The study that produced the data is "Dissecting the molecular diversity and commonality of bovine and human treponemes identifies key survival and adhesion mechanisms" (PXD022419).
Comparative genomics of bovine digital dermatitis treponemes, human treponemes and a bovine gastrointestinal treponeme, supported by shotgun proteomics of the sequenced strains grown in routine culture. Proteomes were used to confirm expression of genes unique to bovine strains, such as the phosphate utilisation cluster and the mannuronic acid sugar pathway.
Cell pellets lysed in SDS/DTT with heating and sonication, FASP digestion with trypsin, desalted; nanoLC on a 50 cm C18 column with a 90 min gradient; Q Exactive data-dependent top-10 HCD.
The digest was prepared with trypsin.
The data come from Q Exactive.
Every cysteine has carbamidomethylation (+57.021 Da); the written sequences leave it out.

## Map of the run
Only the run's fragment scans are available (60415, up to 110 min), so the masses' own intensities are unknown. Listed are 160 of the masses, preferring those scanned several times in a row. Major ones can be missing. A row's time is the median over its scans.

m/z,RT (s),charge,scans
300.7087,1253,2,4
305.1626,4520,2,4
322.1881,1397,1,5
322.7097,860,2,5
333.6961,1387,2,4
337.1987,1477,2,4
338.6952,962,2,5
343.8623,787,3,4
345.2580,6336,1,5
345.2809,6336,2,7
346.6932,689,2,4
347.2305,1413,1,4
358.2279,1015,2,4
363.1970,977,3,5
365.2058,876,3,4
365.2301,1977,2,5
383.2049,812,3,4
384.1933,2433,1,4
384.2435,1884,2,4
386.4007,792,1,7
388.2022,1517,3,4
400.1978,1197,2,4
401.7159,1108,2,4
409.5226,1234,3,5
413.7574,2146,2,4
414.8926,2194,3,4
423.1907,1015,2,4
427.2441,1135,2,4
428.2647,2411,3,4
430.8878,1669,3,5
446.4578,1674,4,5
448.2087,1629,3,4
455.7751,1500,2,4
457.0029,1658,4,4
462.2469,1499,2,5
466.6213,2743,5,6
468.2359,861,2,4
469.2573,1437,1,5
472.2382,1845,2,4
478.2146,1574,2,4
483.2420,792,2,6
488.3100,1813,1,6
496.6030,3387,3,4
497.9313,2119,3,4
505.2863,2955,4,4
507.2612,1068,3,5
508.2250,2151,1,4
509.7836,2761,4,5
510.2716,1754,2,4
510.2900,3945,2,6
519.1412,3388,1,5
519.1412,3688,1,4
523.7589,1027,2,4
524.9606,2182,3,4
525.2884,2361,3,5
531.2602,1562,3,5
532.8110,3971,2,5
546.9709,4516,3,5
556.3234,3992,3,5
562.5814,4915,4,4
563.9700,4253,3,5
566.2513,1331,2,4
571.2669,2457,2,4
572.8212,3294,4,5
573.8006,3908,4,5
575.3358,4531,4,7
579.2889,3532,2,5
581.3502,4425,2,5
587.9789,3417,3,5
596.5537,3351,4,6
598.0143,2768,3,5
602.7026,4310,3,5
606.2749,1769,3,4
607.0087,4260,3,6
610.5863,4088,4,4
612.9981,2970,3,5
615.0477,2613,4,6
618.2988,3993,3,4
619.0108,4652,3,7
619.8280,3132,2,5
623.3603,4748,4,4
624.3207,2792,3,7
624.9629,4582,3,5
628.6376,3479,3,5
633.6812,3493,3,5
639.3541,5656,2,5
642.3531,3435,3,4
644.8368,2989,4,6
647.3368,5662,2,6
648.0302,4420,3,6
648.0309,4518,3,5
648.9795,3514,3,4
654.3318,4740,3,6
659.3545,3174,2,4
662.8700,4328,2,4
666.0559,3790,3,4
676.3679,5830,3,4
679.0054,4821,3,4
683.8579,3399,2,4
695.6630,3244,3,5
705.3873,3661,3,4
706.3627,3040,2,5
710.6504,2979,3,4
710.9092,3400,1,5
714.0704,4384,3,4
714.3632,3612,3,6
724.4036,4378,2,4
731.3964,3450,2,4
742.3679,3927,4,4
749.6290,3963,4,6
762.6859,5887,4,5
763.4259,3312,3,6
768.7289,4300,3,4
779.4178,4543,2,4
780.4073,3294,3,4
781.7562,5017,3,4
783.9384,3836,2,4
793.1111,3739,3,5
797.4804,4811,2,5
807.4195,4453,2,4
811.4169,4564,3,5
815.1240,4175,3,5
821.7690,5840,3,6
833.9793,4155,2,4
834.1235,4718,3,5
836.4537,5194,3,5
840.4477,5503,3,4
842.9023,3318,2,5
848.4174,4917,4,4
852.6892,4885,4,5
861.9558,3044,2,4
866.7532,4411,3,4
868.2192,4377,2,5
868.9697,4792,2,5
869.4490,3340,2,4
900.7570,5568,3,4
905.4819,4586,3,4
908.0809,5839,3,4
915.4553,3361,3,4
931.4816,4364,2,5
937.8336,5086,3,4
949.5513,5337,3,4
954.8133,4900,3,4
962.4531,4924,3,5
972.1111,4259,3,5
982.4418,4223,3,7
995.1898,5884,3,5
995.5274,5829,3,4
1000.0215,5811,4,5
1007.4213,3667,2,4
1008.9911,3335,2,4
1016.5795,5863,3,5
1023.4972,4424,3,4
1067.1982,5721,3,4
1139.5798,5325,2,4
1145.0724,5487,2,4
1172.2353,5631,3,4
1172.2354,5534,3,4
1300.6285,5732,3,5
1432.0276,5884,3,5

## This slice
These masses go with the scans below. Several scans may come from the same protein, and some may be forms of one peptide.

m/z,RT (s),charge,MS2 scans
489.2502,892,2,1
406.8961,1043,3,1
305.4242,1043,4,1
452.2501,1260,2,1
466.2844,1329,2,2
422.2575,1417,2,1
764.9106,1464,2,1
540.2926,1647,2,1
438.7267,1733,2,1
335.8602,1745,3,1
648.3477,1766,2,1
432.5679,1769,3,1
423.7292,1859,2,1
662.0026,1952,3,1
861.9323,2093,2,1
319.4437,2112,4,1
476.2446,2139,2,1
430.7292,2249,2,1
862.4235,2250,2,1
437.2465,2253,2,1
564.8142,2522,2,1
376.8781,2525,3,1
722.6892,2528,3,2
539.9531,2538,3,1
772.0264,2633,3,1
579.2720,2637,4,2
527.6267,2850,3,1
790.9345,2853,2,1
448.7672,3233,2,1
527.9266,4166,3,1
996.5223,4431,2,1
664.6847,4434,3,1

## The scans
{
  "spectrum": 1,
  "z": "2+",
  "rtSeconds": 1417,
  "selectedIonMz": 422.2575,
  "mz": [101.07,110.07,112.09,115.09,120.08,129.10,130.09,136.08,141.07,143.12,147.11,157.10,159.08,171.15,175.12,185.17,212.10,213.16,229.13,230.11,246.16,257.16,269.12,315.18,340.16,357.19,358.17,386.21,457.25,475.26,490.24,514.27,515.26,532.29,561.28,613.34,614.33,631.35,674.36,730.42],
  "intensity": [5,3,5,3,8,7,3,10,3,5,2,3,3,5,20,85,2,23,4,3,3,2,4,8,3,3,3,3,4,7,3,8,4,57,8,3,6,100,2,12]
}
Fragment annotation: 175.12 = y1 +R | 246.16 = y2 +A | 475.26 = y4 +TQ | 532.29 = y5 +G | 631.35 = y6 +V | 730.42 = y7 +V | 213.16 = b2 +LV | 229.13 = y2-NH3 | 357.19 = y3-NH3 | 514.27 = y5-H2O | 515.26 = y5-NH3 | 613.34 = y6-H2O | 614.33 = y6-NH3 | 185.17 = a2 | 129.10 = VG-CO internal | 141.07 = GT-H2O internal | 157.10 = VG internal | 159.08 = GT internal | 212.10 = TQ-H2O internal | 230.11 = TQ internal | 358.17 = GTQA internal | 386.21 = VGTQ internal | 101.07 = imm Q | 112.09 = imm R-NH3
Proposed peptide: LVVGTQAR
Match confidence: 99%
Other contenders: none close

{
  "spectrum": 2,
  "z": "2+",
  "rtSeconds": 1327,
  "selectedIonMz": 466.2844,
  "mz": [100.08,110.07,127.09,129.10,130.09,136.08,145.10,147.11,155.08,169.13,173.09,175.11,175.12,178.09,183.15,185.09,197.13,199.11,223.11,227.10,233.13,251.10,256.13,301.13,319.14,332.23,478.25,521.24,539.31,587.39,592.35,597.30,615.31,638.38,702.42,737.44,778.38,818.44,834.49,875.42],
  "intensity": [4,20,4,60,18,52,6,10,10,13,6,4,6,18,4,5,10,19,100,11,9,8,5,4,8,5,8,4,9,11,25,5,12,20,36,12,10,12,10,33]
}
Fragment annotation: 175.12 = y1 +R | 587.39 = y5 | 702.42 = y6 +D
Proposed peptide: TKDSVILR
Match confidence: 90%
Other contenders: none close

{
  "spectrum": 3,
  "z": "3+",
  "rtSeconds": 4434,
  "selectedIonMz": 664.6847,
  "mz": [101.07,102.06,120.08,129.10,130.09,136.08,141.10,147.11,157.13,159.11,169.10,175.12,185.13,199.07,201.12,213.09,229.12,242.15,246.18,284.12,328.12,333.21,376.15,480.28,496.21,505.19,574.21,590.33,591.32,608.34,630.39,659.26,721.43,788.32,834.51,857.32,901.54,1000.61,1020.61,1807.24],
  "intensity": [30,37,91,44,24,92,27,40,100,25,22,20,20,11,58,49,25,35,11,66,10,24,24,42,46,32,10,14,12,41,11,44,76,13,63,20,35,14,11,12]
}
Fragment annotation: 147.11 = y1 +K | 246.18 = y2 +V | 333.21 = y3 +S | 480.28 = y4 +F | 608.34 = y5 +Q | 721.43 = y6 +L | 834.51 = y7 +L | 1020.61 = y9 +SV | 185.13 = b2 +AI | 129.10 = y1-H2O | 130.09 = y1-NH3 | 590.33 = y5-H2O | 591.32 = y5-NH3 | 157.13 = a2 | 141.10 = PA-CO internal | 169.10 = PA internal | 213.09 = DP internal | 242.15 = LQ internal | 284.12 = PAD internal | 328.12 = DPD internal | 376.15 = PDY internal | 496.21 = PADPD internal | 505.19 = PDYE internal | 659.26 = PADPDY internal | 101.07 = imm Q | 102.06 = imm E | 120.08 = imm F | 136.08 = imm Y
Proposed peptide: AIPADPDYESVLLQFSVK
Match confidence: 99%
Other contenders: none close

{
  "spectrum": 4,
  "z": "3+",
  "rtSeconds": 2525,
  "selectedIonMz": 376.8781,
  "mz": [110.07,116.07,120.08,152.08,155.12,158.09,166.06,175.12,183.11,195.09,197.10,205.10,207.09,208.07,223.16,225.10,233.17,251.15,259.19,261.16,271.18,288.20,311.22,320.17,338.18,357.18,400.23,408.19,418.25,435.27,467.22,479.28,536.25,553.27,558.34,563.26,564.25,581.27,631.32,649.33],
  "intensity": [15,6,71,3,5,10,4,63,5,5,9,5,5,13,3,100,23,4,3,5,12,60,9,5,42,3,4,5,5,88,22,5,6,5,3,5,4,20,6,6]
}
Fragment annotation: 175.12 = y1 +R | 288.20 = y2 +I | 435.27 = y3 +F | 225.10 = b2 +SH | 338.18 = b3 +I | 467.22 = b4 +E | 581.27 = b5 +N | 158.09 = y1-NH3 | 271.18 = y2-NH3 | 418.25 = y3-NH3 | 207.09 = b2-H2O | 320.17 = b3-H2O | 563.26 = b5-H2O | 197.10 = a2 | 553.27 = a5 | 223.16 = HI-CO internal | 233.17 = IF-CO internal | 251.15 = HI internal | 261.16 = IF internal | 357.18 = IEN internal | 110.07 = imm H | 120.08 = imm F
Proposed peptide: SHIENIFIR
Match confidence: 99%
Other contenders: none close

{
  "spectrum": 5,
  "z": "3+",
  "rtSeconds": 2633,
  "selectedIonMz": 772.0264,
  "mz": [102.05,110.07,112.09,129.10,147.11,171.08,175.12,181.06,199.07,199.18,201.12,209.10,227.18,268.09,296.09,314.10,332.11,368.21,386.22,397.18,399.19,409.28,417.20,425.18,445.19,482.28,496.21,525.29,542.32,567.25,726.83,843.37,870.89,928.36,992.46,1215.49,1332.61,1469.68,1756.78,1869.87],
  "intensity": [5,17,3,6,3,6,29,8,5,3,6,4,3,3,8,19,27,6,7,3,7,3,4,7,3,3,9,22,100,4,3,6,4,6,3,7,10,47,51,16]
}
Fragment annotation: 175.12 = y1 +R | 542.32 = y4 +PNR | 1332.61 = y11 | 1469.68 = y12 +H | 843.37 = y14(2+) +TD | 1756.78 = y15 +A | 1869.87 = y16 +I | 332.11 = b3 +ESD | 445.19 = b4 +L | 525.29 = y4-NH3 | 726.83 = y12-NH3(2+) | 199.07 = b2-H2O | 314.10 = b3-H2O | 102.05 = a1 | 417.20 = a4 | 199.18 = LI-CO internal | 209.10 = HA internal | 227.18 = LI internal | 368.21 = PNR internal | 425.18 = ATDH internal | 110.07 = imm H | 112.09 = imm R-NH3
Proposed peptide: ESDLIATDHAAMECIDPNRR
Match confidence: 90%
Other contenders: none close

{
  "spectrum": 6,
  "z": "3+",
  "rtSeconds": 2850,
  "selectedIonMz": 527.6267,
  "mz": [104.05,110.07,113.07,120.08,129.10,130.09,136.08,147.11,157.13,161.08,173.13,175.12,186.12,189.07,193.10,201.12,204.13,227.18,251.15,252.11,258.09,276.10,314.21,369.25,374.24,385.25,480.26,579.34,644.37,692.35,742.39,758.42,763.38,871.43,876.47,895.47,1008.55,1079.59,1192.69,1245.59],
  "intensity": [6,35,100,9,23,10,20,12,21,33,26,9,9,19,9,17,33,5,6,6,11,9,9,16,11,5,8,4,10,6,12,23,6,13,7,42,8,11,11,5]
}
Fragment annotation: 147.11 = y1 +K | 204.13 = y2 +G | 374.24 = y4 +GI | 644.37 = y8 | 758.42 = y9 +N | 895.47 = y10 +H | 1008.55 = y11 +L | 1079.59 = y12 +A | 1192.69 = y13 +I | 189.07 = b2 +GM | 276.10 = b3 +S | 129.10 = y1-H2O | 130.09 = y1-NH3 | 186.12 = y2-H2O | 258.09 = b3-H2O | 161.08 = a2 | 173.13 = SL-CO internal | 201.12 = SL internal | 227.18 = LI internal | 251.15 = LH internal | 252.11 = HN internal | 314.21 = SLI internal | 385.25 = SLIA internal | 104.05 = imm M | 110.07 = imm H
Proposed peptide: GMSLIALHNGGGVGIGK
Match confidence: 99%
Other contenders: none close

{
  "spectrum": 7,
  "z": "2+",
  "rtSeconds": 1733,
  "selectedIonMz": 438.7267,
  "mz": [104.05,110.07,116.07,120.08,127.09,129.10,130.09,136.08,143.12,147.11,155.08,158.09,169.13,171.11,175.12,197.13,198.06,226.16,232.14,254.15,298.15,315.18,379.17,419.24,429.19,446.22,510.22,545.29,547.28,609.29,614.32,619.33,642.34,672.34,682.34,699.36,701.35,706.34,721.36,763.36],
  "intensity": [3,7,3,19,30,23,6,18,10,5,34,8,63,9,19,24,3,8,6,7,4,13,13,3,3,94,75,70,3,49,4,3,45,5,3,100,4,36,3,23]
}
Fragment annotation: 175.12 = y1 +R | 232.14 = y2 +G | 379.17 = y3 +M(+15.99) | 510.22 = y4 +M | 609.29 = y5 +V | 706.34 = y6 +P | 763.36 = y7 +G | 171.11 = b2 +IG | 158.09 = y1-NH3 | 315.18 = y3-CH4SO | 446.22 = y4-CH4SO | 545.29 = y5-CH4SO | 642.34 = y6-CH4SO | 699.36 = y7-CH4SO | 143.12 = a2 | 254.15 = GPV internal | 104.05 = imm M
Proposed peptide: IGPVMM(+15.99)GR
Match confidence: 95%
Other contenders: none close

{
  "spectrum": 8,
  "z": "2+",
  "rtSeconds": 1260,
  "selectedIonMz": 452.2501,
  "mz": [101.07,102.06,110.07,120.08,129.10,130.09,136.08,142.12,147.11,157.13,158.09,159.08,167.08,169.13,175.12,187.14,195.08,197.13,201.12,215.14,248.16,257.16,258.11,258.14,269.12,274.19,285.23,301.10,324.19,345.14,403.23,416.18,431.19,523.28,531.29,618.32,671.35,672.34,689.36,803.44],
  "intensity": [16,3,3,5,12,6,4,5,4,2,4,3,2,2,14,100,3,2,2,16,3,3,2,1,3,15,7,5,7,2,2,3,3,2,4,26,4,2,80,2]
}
Fragment annotation: 175.12 = y1 +R | 274.19 = y2 +V | 403.23 = y3 +E | 531.29 = y4 +Q | 618.32 = y5 +S | 689.36 = y6 +A | 215.14 = b2 +TL | 158.09 = y1-NH3 | 257.16 = y2-NH3 | 671.35 = y6-H2O | 672.34 = y6-NH3 | 197.13 = b2-H2O | 187.14 = a2 | 159.08 = AS internal | 258.11 = QE internal | 345.14 = SQE internal | 416.18 = ASQE internal | 101.07 = imm Q | 102.06 = imm E
Proposed peptide: TLASQEVR
Match confidence: 99%
Other contenders: none close

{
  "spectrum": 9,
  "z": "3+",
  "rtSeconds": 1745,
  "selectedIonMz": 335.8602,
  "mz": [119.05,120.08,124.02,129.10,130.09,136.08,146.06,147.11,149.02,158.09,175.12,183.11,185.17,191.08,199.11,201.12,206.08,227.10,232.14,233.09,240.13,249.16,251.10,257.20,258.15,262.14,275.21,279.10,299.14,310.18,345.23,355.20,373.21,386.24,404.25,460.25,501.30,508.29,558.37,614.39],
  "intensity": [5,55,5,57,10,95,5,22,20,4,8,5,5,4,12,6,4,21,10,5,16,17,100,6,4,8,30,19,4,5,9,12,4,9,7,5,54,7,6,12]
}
Fragment annotation: 147.11 = y1 +K | 275.21 = y2 +K | 404.25 = y3 +E | 501.30 = y4 +P | 614.39 = y5 +L | 129.10 = y1-H2O | 130.09 = y1-NH3 | 257.20 = y2-H2O | 386.24 = y3-H2O | 201.12 = a2 | 355.20 = PEK internal | 136.08 = imm Y
Proposed peptide: LDYLPEKK
Match confidence: 99%
Other contenders: none close

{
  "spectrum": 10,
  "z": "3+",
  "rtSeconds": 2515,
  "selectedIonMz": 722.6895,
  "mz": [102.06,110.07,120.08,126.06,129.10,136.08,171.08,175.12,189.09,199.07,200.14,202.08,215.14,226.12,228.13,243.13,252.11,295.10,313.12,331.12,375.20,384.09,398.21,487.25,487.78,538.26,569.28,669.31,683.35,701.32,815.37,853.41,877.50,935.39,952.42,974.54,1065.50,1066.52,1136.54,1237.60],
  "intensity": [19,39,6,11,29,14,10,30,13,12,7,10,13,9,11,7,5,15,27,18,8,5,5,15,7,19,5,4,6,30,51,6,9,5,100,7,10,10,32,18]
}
Fragment annotation: 175.12 = y1 +R | 375.20 = y3 +AE | 538.26 = y4 +Y | 701.32 = y5 +Y | 815.37 = y6 +N | 952.42 = y7 +H | 1065.50 = y8 +I | 1136.54 = y9 +A | 1237.60 = y10 +T | 683.35 = y11(2+) +K | 331.12 = b3 +ESN | 935.39 = y7-NH3 | 853.41 = y14-NH3(2+) | 199.07 = b2-H2O | 313.12 = b3-H2O | 669.31 = b6-NH3 | 102.06 = a1 | 189.09 = a2 | 200.14 = NL-CO internal | 202.08 = SN internal | 215.14 = LE-CO internal | 228.13 = NL internal | 243.13 = LE internal | 252.11 = HN internal | 110.07 = imm H | 136.08 = imm Y
Proposed peptide: ESNLEIDKTAIHNYYAER
Match confidence: 99%
Other contenders: none close

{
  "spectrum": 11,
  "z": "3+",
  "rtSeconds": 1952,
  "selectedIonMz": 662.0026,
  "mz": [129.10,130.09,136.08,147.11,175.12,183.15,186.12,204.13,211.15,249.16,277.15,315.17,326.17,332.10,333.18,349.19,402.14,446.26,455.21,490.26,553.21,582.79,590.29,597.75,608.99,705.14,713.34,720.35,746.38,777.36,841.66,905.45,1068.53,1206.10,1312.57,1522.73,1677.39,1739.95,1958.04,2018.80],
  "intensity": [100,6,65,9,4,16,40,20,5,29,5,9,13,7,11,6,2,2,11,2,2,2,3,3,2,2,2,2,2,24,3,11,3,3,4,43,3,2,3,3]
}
Fragment annotation: 147.11 = y1 +K | 204.13 = y2 +G | 333.18 = y3 +E | 446.26 = y4 +I | 777.36 = y7 +GNC | 905.45 = y8 +K | 1068.53 = y9 +Y | 1312.57 = y11 +DE | 713.34 = y12(2+) +I | 1522.73 = y13 +P | 277.15 = b2 +IY | 129.10 = y1-H2O | 130.09 = y1-NH3 | 186.12 = y2-H2O | 315.17 = y3-H2O | 590.29 = y10-H2O(2+) | 249.16 = a2 | 183.15 = PI-CO internal | 211.15 = PI internal | 326.17 = PID internal | 332.10 = GNC internal | 349.19 = YGK internal | 455.21 = PIDE internal | 746.38 = PIDEYK internal | 136.08 = imm Y
Proposed peptide: IYGKPIDEYKGNCIEGK
Match confidence: 99%
Other contenders: none close

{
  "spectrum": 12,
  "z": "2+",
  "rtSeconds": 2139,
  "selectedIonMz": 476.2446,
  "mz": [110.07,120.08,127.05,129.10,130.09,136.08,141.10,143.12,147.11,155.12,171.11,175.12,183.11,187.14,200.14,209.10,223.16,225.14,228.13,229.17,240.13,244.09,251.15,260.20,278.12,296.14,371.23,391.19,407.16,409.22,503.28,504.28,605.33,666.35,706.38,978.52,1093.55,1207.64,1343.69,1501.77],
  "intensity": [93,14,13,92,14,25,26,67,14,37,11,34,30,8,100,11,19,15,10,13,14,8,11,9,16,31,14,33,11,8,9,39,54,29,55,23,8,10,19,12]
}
Fragment annotation: 147.11 = y1 +K | 260.20 = y2 +I | 503.28 = y4 +NE | 666.35 = y5 +Y | 129.10 = y1-H2O | 130.09 = y1-NH3 | 371.23 = y3-H2O | 136.08 = imm Y
Proposed peptide: GDIYNEIK
Match confidence: 85%
Other contenders: none close
Likely interfering peptide: NIGISAHIDSGKTTLSER, charge 4, m/z 475.51; its peaks: 175.12 = y1 | 228.13 = b2 | 391.19 = y3 | 504.28 = y4 | 605.33 = y5 | 706.38 = y6 | 978.52 = y9 | 1093.55 = y10 | 1343.69 = y12 | 1501.77 = y14

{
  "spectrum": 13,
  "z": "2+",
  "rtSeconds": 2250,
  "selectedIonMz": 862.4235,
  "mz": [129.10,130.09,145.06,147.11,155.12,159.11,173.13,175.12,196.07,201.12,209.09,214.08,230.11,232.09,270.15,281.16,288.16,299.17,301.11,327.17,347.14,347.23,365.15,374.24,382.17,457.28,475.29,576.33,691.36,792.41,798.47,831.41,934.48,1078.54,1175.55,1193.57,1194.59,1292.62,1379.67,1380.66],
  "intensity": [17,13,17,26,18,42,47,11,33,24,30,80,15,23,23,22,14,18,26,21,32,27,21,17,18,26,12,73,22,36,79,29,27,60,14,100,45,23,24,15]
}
Fragment annotation: 147.11 = y1 +K | 347.23 = y3 +SL | 475.29 = y4 +Q | 576.33 = y5 +T | 691.36 = y6 +D | 792.41 = y7 +T | 934.48 = y9 +AA | 1078.54 = y11 +GS | 1193.57 = y12 +N(+0.98) | 1379.67 = y14 +SV | 145.06 = b2 +GS | 232.09 = b3 +S | 130.09 = y1-NH3 | 457.28 = y4-H2O | 1175.55 = y12-H2O | 214.08 = b3-H2O | 327.17 = b4-H2O | 173.13 = SI-CO internal | 201.12 = SI internal | 230.11 = TQ internal | 270.15 = SSI-H2O internal | 288.16 = SSI internal
Proposed peptide: GSSISVN(+0.98)GSAATDTQSLK
Match confidence: 99%
Other contenders: none close

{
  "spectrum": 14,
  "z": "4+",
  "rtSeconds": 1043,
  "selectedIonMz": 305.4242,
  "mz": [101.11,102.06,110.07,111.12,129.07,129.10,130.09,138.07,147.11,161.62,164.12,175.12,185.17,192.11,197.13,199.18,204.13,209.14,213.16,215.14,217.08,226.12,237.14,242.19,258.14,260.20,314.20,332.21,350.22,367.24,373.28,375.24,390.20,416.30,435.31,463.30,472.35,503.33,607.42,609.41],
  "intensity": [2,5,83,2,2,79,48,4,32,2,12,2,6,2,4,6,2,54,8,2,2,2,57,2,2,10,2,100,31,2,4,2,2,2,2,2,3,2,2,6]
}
Fragment annotation: 147.11 = y1 +K | 416.30 = y3 +LR | 503.33 = y4 +S | 242.19 = b2 +LK | 129.10 = y1-H2O | 130.09 = y1-NH3 | 101.11 = imm K | 102.06 = imm E
Proposed peptide: LKTDEESLRK
Match confidence: 90%
Other contenders: none close

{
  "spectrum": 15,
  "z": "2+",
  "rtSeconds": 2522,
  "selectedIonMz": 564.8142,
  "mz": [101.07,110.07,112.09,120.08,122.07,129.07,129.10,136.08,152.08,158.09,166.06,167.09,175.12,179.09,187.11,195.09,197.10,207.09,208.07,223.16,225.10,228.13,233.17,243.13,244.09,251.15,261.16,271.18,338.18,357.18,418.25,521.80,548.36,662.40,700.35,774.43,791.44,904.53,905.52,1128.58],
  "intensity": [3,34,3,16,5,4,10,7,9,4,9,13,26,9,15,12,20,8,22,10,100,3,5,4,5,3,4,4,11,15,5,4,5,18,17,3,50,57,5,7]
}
Same neutral mass as scan 4, in a different charge state and at about the same time. Shared peaks include that scan's b2, b3 and y1.
Fragment annotation: 175.12 = y1 +R | 548.36 = y4 +IFI | 662.40 = y5 +N | 791.44 = y6 +E | 904.53 = y7 +I | 225.10 = b2 +SH | 338.18 = b3 +I | 158.09 = y1-NH3 | 271.18 = y2-NH3 | 418.25 = y3-NH3 | 207.09 = b2-H2O | 197.10 = a2 | 223.16 = HI-CO internal | 228.13 = NI internal | 233.17 = IF-CO internal | 243.13 = IE internal | 244.09 = EN internal | 251.15 = HI internal | 261.16 = IF internal | 357.18 = IEN internal | 110.07 = imm H | 112.09 = imm R-NH3 | 120.08 = imm F
Proposed peptide: SHIENIFIR
Match confidence: 99%
Other contenders: none close

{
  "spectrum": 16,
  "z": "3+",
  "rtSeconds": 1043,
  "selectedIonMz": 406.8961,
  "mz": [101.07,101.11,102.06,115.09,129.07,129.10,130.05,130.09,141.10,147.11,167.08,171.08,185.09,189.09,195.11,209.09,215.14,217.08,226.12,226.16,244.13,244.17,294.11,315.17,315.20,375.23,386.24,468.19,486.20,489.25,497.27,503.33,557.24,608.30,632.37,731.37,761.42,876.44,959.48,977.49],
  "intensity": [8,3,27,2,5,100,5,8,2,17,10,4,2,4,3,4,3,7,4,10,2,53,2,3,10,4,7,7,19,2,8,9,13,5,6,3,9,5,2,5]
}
Fragment annotation: 147.11 = y1 +K | 503.33 = y4 +SLR | 632.37 = y5 +E | 761.42 = y6 +E | 876.44 = y7 +D | 977.49 = y8 +T | 489.25 = y8(2+) | 129.10 = y1-H2O | 130.09 = y1-NH3 | 959.48 = y8-H2O | 101.11 = imm K | 102.06 = imm E
Proposed peptide: LKTDEESLRK
Match confidence: 99%
Other contenders: none close

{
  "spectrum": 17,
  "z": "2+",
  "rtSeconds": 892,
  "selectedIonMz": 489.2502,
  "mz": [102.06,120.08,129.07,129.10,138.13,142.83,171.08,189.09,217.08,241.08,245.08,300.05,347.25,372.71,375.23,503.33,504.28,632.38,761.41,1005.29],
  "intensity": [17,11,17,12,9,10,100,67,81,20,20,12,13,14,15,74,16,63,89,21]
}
Against scan 16, the neutral mass is about 241.18 Da lighter. The peaks in common include scan 16's y4, y5 and y6.
Fragment annotation: 503.33 = y4 | 632.38 = y5 +E | 761.41 = y6 +E | 217.08 = b2 +TD | 129.10 = y1-H2O | 189.09 = a2 | 245.08 = DE internal | 102.06 = imm E
Proposed peptide: TDEESLRK
Match confidence: 80%
Other contenders: none close

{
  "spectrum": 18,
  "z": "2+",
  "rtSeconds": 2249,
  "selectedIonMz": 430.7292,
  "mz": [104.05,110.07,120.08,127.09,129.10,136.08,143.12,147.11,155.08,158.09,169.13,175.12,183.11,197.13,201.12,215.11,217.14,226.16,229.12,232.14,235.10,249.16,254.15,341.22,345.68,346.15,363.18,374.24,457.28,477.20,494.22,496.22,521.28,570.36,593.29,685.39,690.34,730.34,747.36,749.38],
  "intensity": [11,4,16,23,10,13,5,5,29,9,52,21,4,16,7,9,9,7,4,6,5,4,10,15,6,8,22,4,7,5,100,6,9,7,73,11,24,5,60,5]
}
Relative to scan 7, the neutral mass is about 16.00 Da lighter. The peaks in common include scan 7's y1 and y2. Moved by the same mass: scan 7's y3 to 363.18, y4 to 494.22, y5 to 593.29, y6 to 690.34, y7 to 747.36.
Fragment annotation: 175.12 = y1 +R | 232.14 = y2 +G | 363.18 = y3 +M | 494.22 = y4 +M | 593.29 = y5 +V | 690.34 = y6 +P | 345.68 = y6(2+) | 747.36 = y7 +G | 158.09 = y1-NH3 | 215.11 = y2-NH3 | 477.20 = y4-NH3 | 730.34 = y7-NH3 | 143.12 = a2 | 127.09 = GP-CO internal | 155.08 = GP internal | 169.13 = PV-CO internal | 197.13 = PV internal | 254.15 = GPV internal | 104.05 = imm M
Proposed peptide: IGPVMMGR
Match confidence: 99%
Other contenders: none close

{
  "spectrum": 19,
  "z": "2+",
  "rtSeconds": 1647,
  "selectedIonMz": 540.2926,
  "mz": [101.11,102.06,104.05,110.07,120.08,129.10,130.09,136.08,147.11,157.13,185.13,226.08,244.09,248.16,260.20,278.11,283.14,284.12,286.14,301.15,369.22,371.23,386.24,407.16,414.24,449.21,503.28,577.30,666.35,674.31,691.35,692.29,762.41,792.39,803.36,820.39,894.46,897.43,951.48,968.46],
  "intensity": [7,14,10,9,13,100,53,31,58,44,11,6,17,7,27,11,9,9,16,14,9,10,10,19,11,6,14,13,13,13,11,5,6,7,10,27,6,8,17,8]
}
Compared with scan 12, this peptide measures about 128.10 Da heavier. Recurring here: that scan's y1, y2, y4 and y5.
Fragment annotation: 147.11 = y1 +K | 260.20 = y2 +I | 503.28 = y4 +NE | 666.35 = y5 +Y | 894.46 = y7 +DI | 951.48 = y8 +G | 301.15 = b3 +KGD | 414.24 = b4 +I | 577.30 = b5 +Y | 691.35 = b6 +N | 820.39 = b7 +E | 129.10 = y1-H2O | 130.09 = y1-NH3 | 371.23 = y3-H2O | 762.41 = y6-NH3 | 283.14 = b3-H2O | 284.12 = b3-NH3 | 674.31 = b6-NH3 | 803.36 = b7-NH3 | 101.11 = a1 | 386.24 = a4 | 792.39 = a7 | 226.08 = NE-H2O internal | 244.09 = NE internal | 278.11 = YN internal | 286.14 = GDI internal | 407.16 = YNE internal | 449.21 = GDIY internal | 102.06 = imm E | 136.08 = imm Y
Proposed peptide: KGDIYNEIK
Match confidence: 99%
Other contenders: none close

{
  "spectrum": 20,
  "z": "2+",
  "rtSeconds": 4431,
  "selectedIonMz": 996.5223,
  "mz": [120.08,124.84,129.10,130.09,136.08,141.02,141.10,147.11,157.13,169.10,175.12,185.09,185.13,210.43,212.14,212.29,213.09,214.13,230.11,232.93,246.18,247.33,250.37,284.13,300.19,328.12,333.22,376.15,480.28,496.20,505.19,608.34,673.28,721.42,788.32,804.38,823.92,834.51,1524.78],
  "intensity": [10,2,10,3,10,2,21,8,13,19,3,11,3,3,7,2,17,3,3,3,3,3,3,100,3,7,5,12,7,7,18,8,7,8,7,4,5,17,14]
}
Same neutral mass as scan 3, at another charge and at about the same time. The peaks in common include that scan's b2, y1, y2, y3, y4, y5, y6 and y7.
Fragment annotation: 147.11 = y1 +K | 246.18 = y2 +V | 333.22 = y3 +S | 480.28 = y4 +F | 608.34 = y5 +Q | 721.42 = y6 +L | 834.51 = y7 +L | 1524.78 = y13 | 185.13 = b2 +AI | 129.10 = y1-H2O | 130.09 = y1-NH3 | 157.13 = a2 | 284.13 = PAD internal | 300.19 = SVL internal | 376.15 = PDY internal | 496.20 = PADPD internal | 505.19 = PDYE internal | 120.08 = imm F | 136.08 = imm Y
Proposed peptide: AIPADPDYESVLLQFSVK
Match confidence: 99%
Other contenders: none close

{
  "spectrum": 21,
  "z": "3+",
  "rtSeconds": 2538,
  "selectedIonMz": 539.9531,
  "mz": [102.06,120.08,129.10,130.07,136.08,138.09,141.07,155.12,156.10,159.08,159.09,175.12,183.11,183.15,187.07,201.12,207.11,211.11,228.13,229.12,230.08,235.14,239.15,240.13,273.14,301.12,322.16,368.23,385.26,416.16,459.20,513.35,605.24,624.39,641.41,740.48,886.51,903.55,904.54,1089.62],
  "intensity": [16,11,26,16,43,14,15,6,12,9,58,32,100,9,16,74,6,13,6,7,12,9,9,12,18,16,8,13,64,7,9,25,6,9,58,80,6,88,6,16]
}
Fragment annotation: 175.12 = y1 +R | 385.26 = y3 +PI | 513.35 = y4 +K | 641.41 = y5 +Q | 740.48 = y6 +V | 903.55 = y7 +Y | 1089.62 = y8 +W | 229.12 = b2 +EV | 368.23 = y3-NH3 | 624.39 = y5-NH3 | 886.51 = y7-NH3 | 211.11 = b2-H2O | 102.06 = a1 | 201.12 = a2 | 159.08 = AD-CO internal | 187.07 = AD internal | 228.13 = VQ internal | 230.08 = DN internal | 301.12 = ADN internal | 416.16 = DNW internal | 136.08 = imm Y | 159.09 = imm W
Proposed peptide: EVADNWYVQKPIR
Match confidence: 99%
Other contenders: none close

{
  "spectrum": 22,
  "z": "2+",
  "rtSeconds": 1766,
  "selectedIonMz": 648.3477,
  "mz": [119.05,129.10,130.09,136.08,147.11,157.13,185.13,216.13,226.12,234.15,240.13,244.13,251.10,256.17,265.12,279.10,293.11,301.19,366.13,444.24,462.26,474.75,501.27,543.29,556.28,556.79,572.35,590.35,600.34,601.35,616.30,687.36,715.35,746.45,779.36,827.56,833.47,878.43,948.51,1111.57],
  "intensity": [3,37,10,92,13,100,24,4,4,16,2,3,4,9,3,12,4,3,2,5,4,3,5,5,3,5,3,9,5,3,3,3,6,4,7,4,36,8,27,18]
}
Fragment annotation: 147.11 = y1 +K | 234.15 = y2 +S | 462.26 = y4 +EV | 590.35 = y5 +K | 746.45 = y7 +GV | 833.47 = y8 +S | 948.51 = y9 +D | 474.75 = y9(2+) | 1111.57 = y10 +Y | 556.28 = y10(2+) | 185.13 = b2 +AI | 129.10 = y1-H2O | 130.09 = y1-NH3 | 216.13 = y2-H2O | 444.24 = y4-H2O | 572.35 = y5-H2O | 157.13 = a2 | 226.12 = SGV-H2O internal | 244.13 = SGV internal | 251.10 = YD-CO internal | 279.10 = YD internal | 366.13 = YDS internal | 136.08 = imm Y
Proposed peptide: AIYDSGVKEVSK
Match confidence: 99%
Other contenders: none close

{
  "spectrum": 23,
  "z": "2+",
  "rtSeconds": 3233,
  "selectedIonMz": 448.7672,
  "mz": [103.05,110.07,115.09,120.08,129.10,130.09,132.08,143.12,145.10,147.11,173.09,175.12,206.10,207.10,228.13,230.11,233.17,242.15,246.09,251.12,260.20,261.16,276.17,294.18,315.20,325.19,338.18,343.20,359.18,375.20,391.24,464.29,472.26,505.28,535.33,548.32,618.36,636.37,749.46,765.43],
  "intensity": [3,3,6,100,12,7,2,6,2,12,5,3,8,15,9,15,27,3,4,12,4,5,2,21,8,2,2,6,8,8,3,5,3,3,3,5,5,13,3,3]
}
Fragment annotation: 147.11 = y1 +K | 294.18 = y2 +F | 464.29 = y4 +GI | 535.33 = y5 +A | 636.37 = y6 +T | 749.46 = y7 +L | 261.16 = b2 +FL | 129.10 = y1-H2O | 130.09 = y1-NH3 | 276.17 = y2-H2O | 618.36 = y6-H2O | 472.26 = b5-H2O | 233.17 = a2 | 145.10 = TA-CO internal | 173.09 = TA internal | 230.11 = TAG internal | 242.15 = AGI internal | 343.20 = LTAG internal | 120.08 = imm F
Proposed peptide: FLTAGIFK
Match confidence: 99%
Other contenders: none close

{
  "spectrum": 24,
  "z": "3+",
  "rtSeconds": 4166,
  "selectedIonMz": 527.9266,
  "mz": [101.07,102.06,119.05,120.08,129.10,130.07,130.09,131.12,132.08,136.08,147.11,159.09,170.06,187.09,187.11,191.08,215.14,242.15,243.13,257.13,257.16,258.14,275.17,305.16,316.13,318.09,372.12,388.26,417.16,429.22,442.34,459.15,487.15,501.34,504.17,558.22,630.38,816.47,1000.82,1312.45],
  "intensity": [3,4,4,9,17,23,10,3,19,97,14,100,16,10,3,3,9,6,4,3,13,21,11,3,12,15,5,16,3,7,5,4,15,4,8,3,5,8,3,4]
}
Fragment annotation: 147.11 = y1 +K | 275.17 = y2 +Q | 388.26 = y3 +L | 501.34 = y4 +I | 630.38 = y5 +E | 816.47 = y6 +W | 504.17 = b4 | 129.10 = y1-H2O | 130.09 = y1-NH3 | 257.16 = y2-H2O | 258.14 = y2-NH3 | 215.14 = EI-CO internal | 242.15 = LQ internal | 243.13 = EI internal | 316.13 = WE internal | 318.09 = SDD internal | 417.16 = SDDV internal | 429.22 = WEI internal | 101.07 = imm Q | 102.06 = imm E | 136.08 = imm Y | 159.09 = imm W
Proposed peptide: WSDDVYWEILQK
Match confidence: 99%
Other contenders: none close

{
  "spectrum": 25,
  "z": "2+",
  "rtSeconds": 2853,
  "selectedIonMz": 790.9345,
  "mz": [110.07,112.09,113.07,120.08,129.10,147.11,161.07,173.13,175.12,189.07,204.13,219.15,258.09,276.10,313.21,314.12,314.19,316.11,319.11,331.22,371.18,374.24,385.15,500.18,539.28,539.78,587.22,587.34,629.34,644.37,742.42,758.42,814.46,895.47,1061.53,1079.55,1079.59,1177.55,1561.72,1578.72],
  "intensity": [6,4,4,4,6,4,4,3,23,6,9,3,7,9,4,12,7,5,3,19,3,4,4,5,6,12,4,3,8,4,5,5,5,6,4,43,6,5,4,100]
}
Same neutral mass as scan 6, at another charge and at about the same time. Shared peaks include scan 6's b3, y1, y2, y4, y8, y9, y10 and y12.
Fragment annotation: 147.11 = y1 +K | 204.13 = y2 +G | 374.24 = y4 +GI | 644.37 = y8 | 758.42 = y9 +N | 895.47 = y10 +H | 1079.59 = y12 +AL | 189.07 = b2 +GM | 276.10 = b3 +S | 129.10 = y1-H2O | 258.09 = b3-H2O | 371.18 = b4-H2O | 161.07 = a2 | 110.07 = imm H
Proposed peptide: GMSLIALHNGGGVGIGK
Match confidence: 99%
Other contenders: none close

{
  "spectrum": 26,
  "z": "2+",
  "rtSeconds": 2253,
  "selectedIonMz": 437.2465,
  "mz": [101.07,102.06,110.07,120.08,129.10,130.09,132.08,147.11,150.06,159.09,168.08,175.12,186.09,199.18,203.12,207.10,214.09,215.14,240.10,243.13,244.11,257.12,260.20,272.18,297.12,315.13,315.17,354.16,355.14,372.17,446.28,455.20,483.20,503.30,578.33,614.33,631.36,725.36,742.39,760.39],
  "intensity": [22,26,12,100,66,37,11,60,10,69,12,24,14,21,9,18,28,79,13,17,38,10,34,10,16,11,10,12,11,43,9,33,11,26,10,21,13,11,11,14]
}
Fragment annotation: 147.11 = y1 +K | 260.20 = y2 +I | 446.28 = y3 +W | 503.30 = y4 +G | 631.36 = y5 +Q | 760.39 = y6 +E | 243.13 = b2 +LE | 129.10 = y1-H2O | 130.09 = y1-NH3 | 614.33 = y5-NH3 | 742.39 = y6-H2O | 215.14 = a2 | 297.12 = EQG-H2O internal | 315.13 = EQG internal | 372.17 = QGW internal | 101.07 = imm Q | 102.06 = imm E | 159.09 = imm W
Proposed peptide: LEQGWIK
Match confidence: 99%
Other contenders: none close

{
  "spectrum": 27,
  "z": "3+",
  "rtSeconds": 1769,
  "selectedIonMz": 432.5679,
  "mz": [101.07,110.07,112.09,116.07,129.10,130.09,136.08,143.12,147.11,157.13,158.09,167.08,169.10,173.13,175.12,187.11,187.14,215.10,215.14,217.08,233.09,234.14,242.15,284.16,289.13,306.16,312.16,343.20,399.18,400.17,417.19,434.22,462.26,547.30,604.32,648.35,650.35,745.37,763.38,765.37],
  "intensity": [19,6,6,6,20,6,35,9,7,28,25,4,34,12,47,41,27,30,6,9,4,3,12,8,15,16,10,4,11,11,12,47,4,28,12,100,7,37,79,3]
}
The same neutral mass as scan 22, at another charge and at about the same time. The peaks in common include that scan's y1, y2 and y4.
Fragment annotation: 147.11 = y1 +K | 234.14 = y2 +S | 462.26 = y4 +EV | 129.10 = y1-H2O | 130.09 = y1-NH3 | 604.32 = y11-NH3(2+) | 157.13 = a2 | 136.08 = imm Y
Proposed peptide: AIYDSGVKEVSK
Match confidence: 90%
Other contenders: none close
Likely interfering peptide: VDTLQMR, charge 2, m/z 431.73; its peaks: 175.12 = y1 | 215.10 = b2 | 306.16 = y2 | 434.22 = y3 | 547.30 = y4 | 648.35 = y5 | 763.38 = y6

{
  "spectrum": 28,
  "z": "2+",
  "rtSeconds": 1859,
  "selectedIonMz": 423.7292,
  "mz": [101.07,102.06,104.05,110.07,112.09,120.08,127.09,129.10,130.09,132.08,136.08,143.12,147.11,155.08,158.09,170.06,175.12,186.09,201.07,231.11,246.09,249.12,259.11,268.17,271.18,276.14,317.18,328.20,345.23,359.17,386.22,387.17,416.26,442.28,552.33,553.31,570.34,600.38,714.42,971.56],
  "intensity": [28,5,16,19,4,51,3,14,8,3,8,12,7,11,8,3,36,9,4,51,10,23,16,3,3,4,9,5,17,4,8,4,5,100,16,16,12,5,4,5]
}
Fragment annotation: 175.12 = y1 +R | 345.23 = y3 +GI | 442.28 = y4 +P | 570.34 = y5 +Q | 158.09 = y1-NH3 | 271.18 = y2-NH3 | 328.20 = y3-NH3 | 553.31 = y5-NH3 | 259.11 = b2-H2O | 387.17 = b3-H2O | 102.06 = a1 | 249.12 = a2 | 127.09 = PG-CO internal | 155.08 = PG internal | 268.17 = PGI internal | 276.14 = FQ internal | 112.09 = imm R-NH3 | 120.08 = imm F
Proposed peptide: EFQPGIR
Match confidence: 99%
Other contenders: none close

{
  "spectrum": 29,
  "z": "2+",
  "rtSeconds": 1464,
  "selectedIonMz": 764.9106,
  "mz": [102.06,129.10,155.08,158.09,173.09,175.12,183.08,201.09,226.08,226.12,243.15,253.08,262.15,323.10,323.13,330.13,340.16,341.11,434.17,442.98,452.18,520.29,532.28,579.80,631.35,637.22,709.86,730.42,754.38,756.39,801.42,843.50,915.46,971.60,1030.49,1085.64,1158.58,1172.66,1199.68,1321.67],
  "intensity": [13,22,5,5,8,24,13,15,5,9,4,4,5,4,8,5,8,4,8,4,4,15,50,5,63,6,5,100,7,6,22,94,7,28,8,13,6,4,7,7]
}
Compared with scan 1, this peptide measures about 685.31 Da heavier. Shared peaks include scan 1's y1, y5, y6 and y7.
Fragment annotation: 175.12 = y1 +R | 532.28 = y5 | 631.35 = y6 +V | 730.42 = y7 +V | 843.50 = y8 +L | 971.60 = y9 +K | 1085.64 = y10 +N | 1199.68 = y11 +N | 201.09 = b2 +EA | 330.13 = b3 +E | 158.09 = y1-NH3 | 183.08 = b2-H2O | 102.06 = a1 | 173.09 = a2 | 756.39 = precursor-NH3(2+) | 243.15 = NK internal
Proposed peptide: EAENNKLVVGTQAR
Match confidence: 99%
Other contenders: none close

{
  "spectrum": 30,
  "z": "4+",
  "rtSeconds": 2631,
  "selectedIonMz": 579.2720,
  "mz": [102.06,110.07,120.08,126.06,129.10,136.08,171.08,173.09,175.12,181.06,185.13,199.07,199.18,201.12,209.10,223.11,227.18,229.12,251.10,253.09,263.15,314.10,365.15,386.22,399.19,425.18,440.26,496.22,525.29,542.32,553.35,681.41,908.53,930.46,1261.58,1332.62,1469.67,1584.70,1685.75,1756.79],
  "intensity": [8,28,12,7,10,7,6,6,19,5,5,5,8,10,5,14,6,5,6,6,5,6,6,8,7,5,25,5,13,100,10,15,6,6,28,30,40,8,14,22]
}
The same neutral mass as scan 5, at another charge and at about the same time. Shared peaks include that scan's y1, y4, y11, y12 and y15.
Fragment annotation: 175.12 = y1 +R | 542.32 = y4 +PNR | 930.46 = y7 +CID | 1261.58 = y10 +AME | 1332.62 = y11 +A | 1469.67 = y12 +H | 1584.70 = y13 +D | 1685.75 = y14 +T | 1756.79 = y15 +A | 525.29 = y4-NH3 | 263.15 = y4-NH3(2+) | 199.07 = b2-H2O | 314.10 = b3-H2O | 102.06 = a1 | 173.09 = AT internal | 185.13 = IA internal | 199.18 = LI-CO internal | 201.12 = DL-CO internal | 209.10 = HA internal | 227.18 = LI internal | 229.12 = DL internal | 253.09 = DH internal | 425.18 = ATDH internal | 110.07 = imm H
Proposed peptide: ESDLIATDHAAMECIDPNRR
Match confidence: 90%
Other contenders: none close
Likely interfering peptide: SYNIQLPPAR, charge 2, m/z 579.82; its peaks: 251.10 = b2 | 365.15 = b3 | 440.26 = y4 | 553.35 = y5 | 681.41 = y6 | 908.53 = y8

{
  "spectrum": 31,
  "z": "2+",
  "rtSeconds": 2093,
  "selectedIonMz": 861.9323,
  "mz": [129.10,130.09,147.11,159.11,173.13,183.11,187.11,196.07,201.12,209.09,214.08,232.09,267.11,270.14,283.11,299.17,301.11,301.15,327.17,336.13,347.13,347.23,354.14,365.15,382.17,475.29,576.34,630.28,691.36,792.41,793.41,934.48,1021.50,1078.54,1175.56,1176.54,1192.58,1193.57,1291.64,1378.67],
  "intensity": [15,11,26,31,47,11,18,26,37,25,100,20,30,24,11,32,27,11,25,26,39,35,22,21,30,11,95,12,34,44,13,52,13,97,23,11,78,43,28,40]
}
Compared with scan 13, this peptide measures about 0.98 Da lighter. Shared peaks include that scan's y1, y3, y4, y5, y6, y7, y9 and y11. Moved by the same mass: scan 13's y12 to 1192.58, y14 to 1378.67.
Fragment annotation: 147.11 = y1 +K | 347.23 = y3 +SL | 475.29 = y4 +Q | 576.34 = y5 +T | 691.36 = y6 +D | 792.41 = y7 +T | 934.48 = y9 +AA | 1021.50 = y10 +S | 1078.54 = y11 +G | 1192.58 = y12 +N | 1291.64 = y13 +V | 1378.67 = y14 +S | 232.09 = b3 +GSS | 129.10 = y1-H2O | 130.09 = y1-NH3 | 1175.56 = y12-NH3 | 214.08 = b3-H2O | 327.17 = b4-H2O | 159.11 = SV-CO internal | 173.13 = SI-CO internal | 183.11 = SI-H2O internal | 187.11 = SV internal | 201.12 = SI internal | 301.15 = SVN internal
Proposed peptide: GSSISVNGSAATDTQSLK
Match confidence: 99%
Other contenders: none close

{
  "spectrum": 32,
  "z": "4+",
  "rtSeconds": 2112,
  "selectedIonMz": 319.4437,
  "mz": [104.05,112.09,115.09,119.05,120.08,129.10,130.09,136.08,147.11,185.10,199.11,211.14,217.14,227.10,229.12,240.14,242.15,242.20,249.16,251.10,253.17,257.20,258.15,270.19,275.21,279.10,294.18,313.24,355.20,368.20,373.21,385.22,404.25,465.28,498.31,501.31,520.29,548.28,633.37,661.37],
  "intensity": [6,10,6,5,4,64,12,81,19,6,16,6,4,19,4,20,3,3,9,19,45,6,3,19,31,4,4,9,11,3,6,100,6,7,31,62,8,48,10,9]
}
Compared with scan 9, the neutral mass is about 269.19 Da heavier. The peaks in common include that scan's y1, y2, y3 and y4.
Fragment annotation: 147.11 = y1 +K | 275.21 = y2 +K | 404.25 = y3 +E | 501.31 = y4 +P | 270.19 = b2 +IR | 498.31 = b4 +LD | 661.37 = b5 +Y | 129.10 = y1-H2O | 130.09 = y1-NH3 | 257.20 = y2-H2O | 242.15 = y4-H2O(2+) | 253.17 = b2-NH3 | 242.20 = a2 | 633.37 = a5 | 199.11 = PE-CO internal | 211.14 = LP internal | 227.10 = PE internal | 229.12 = LD internal | 240.14 = EK-H2O internal | 251.10 = DY-CO internal | 258.15 = EK internal | 279.10 = DY internal | 355.20 = PEK internal | 385.22 = RLD internal | 548.28 = RLDY internal | 112.09 = imm R-NH3 | 136.08 = imm Y
Proposed peptide: IRLDYLPEKK
Match confidence: 99%
Other contenders: none close

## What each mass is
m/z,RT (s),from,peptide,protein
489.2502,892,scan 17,TDEESLRK (uncertain),"bamA, if the peptide is right"
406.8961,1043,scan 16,LKTDEESLRK,bamA
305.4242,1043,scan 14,LKTDEESLRK,bamA
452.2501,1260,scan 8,TLASQEVR,bamA
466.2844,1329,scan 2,TKDSVILR,bamA
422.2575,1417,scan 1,LVVGTQAR,hutU
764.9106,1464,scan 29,EAENNKLVVGTQAR,hutU
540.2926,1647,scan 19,KGDIYNEIK,bamA
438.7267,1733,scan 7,IGPVMM(+15.99)GR,hutU
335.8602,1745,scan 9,LDYLPEKK,hutU
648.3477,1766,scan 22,AIYDSGVKEVSK,hutU
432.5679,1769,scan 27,AIYDSGVKEVSK,hutU
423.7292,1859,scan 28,EFQPGIR,hutU
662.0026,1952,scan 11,IYGKPIDEYKGNCIEGK,hutU
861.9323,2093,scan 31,GSSISVNGSAATDTQSLK,bamA
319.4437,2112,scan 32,IRLDYLPEKK,hutU
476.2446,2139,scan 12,GDIYNEIK,bamA
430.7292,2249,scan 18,IGPVMMGR,hutU
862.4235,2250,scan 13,GSSISVN(+0.98)GSAATDTQSLK,bamA
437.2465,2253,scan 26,LEQGWIK,hutU
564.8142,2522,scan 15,SHIENIFIR,bamA
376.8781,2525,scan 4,SHIENIFIR,bamA
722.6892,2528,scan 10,ESNLEIDKTAIHNYYAER,bamA
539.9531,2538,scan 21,EVADNWYVQKPIR,bamA
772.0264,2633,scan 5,ESDLIATDHAAMECIDPNRR,hutU
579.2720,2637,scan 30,ESDLIATDHAAMECIDPNRR,hutU
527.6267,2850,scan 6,GMSLIALHNGGGVGIGK,hutU
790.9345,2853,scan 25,GMSLIALHNGGGVGIGK,hutU
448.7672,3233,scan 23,FLTAGIFK,bamA
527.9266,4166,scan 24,WSDDVYWEILQK,bamA
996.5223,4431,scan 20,AIPADPDYESVLLQFSVK,bamA
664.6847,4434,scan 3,AIPADPDYESVLLQFSVK,bamA

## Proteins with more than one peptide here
- Scans 1, 5, 6, 7, 9, 11, 18, 22, 25, 26, 27, 28, 29, 30 and 32: 11 peptides of Urocanate hydratase (hutU, A0A0B7GRK8, Treponema phagedenis). These scans cover residues 13-29, 87-103, 286-292, 410-421, 461-480, 492-505, 530-537 and 577-593 of its 671 residues.
- Scans 2, 3, 4, 8, 10, 12, 13, 14, 15, 16, 19, 20, 21, 23, 24 and 31: 12 peptides of Outer membrane protein assembly factor BamA (bamA, A0AAE6IUM7, Treponema phagedenis). These scans cover residues 21-33, 60-71, 85-102, 131-149, 205-238, 356-364, 369-376 and 466-483 of its 827 residues. Scan 17 may belong here too.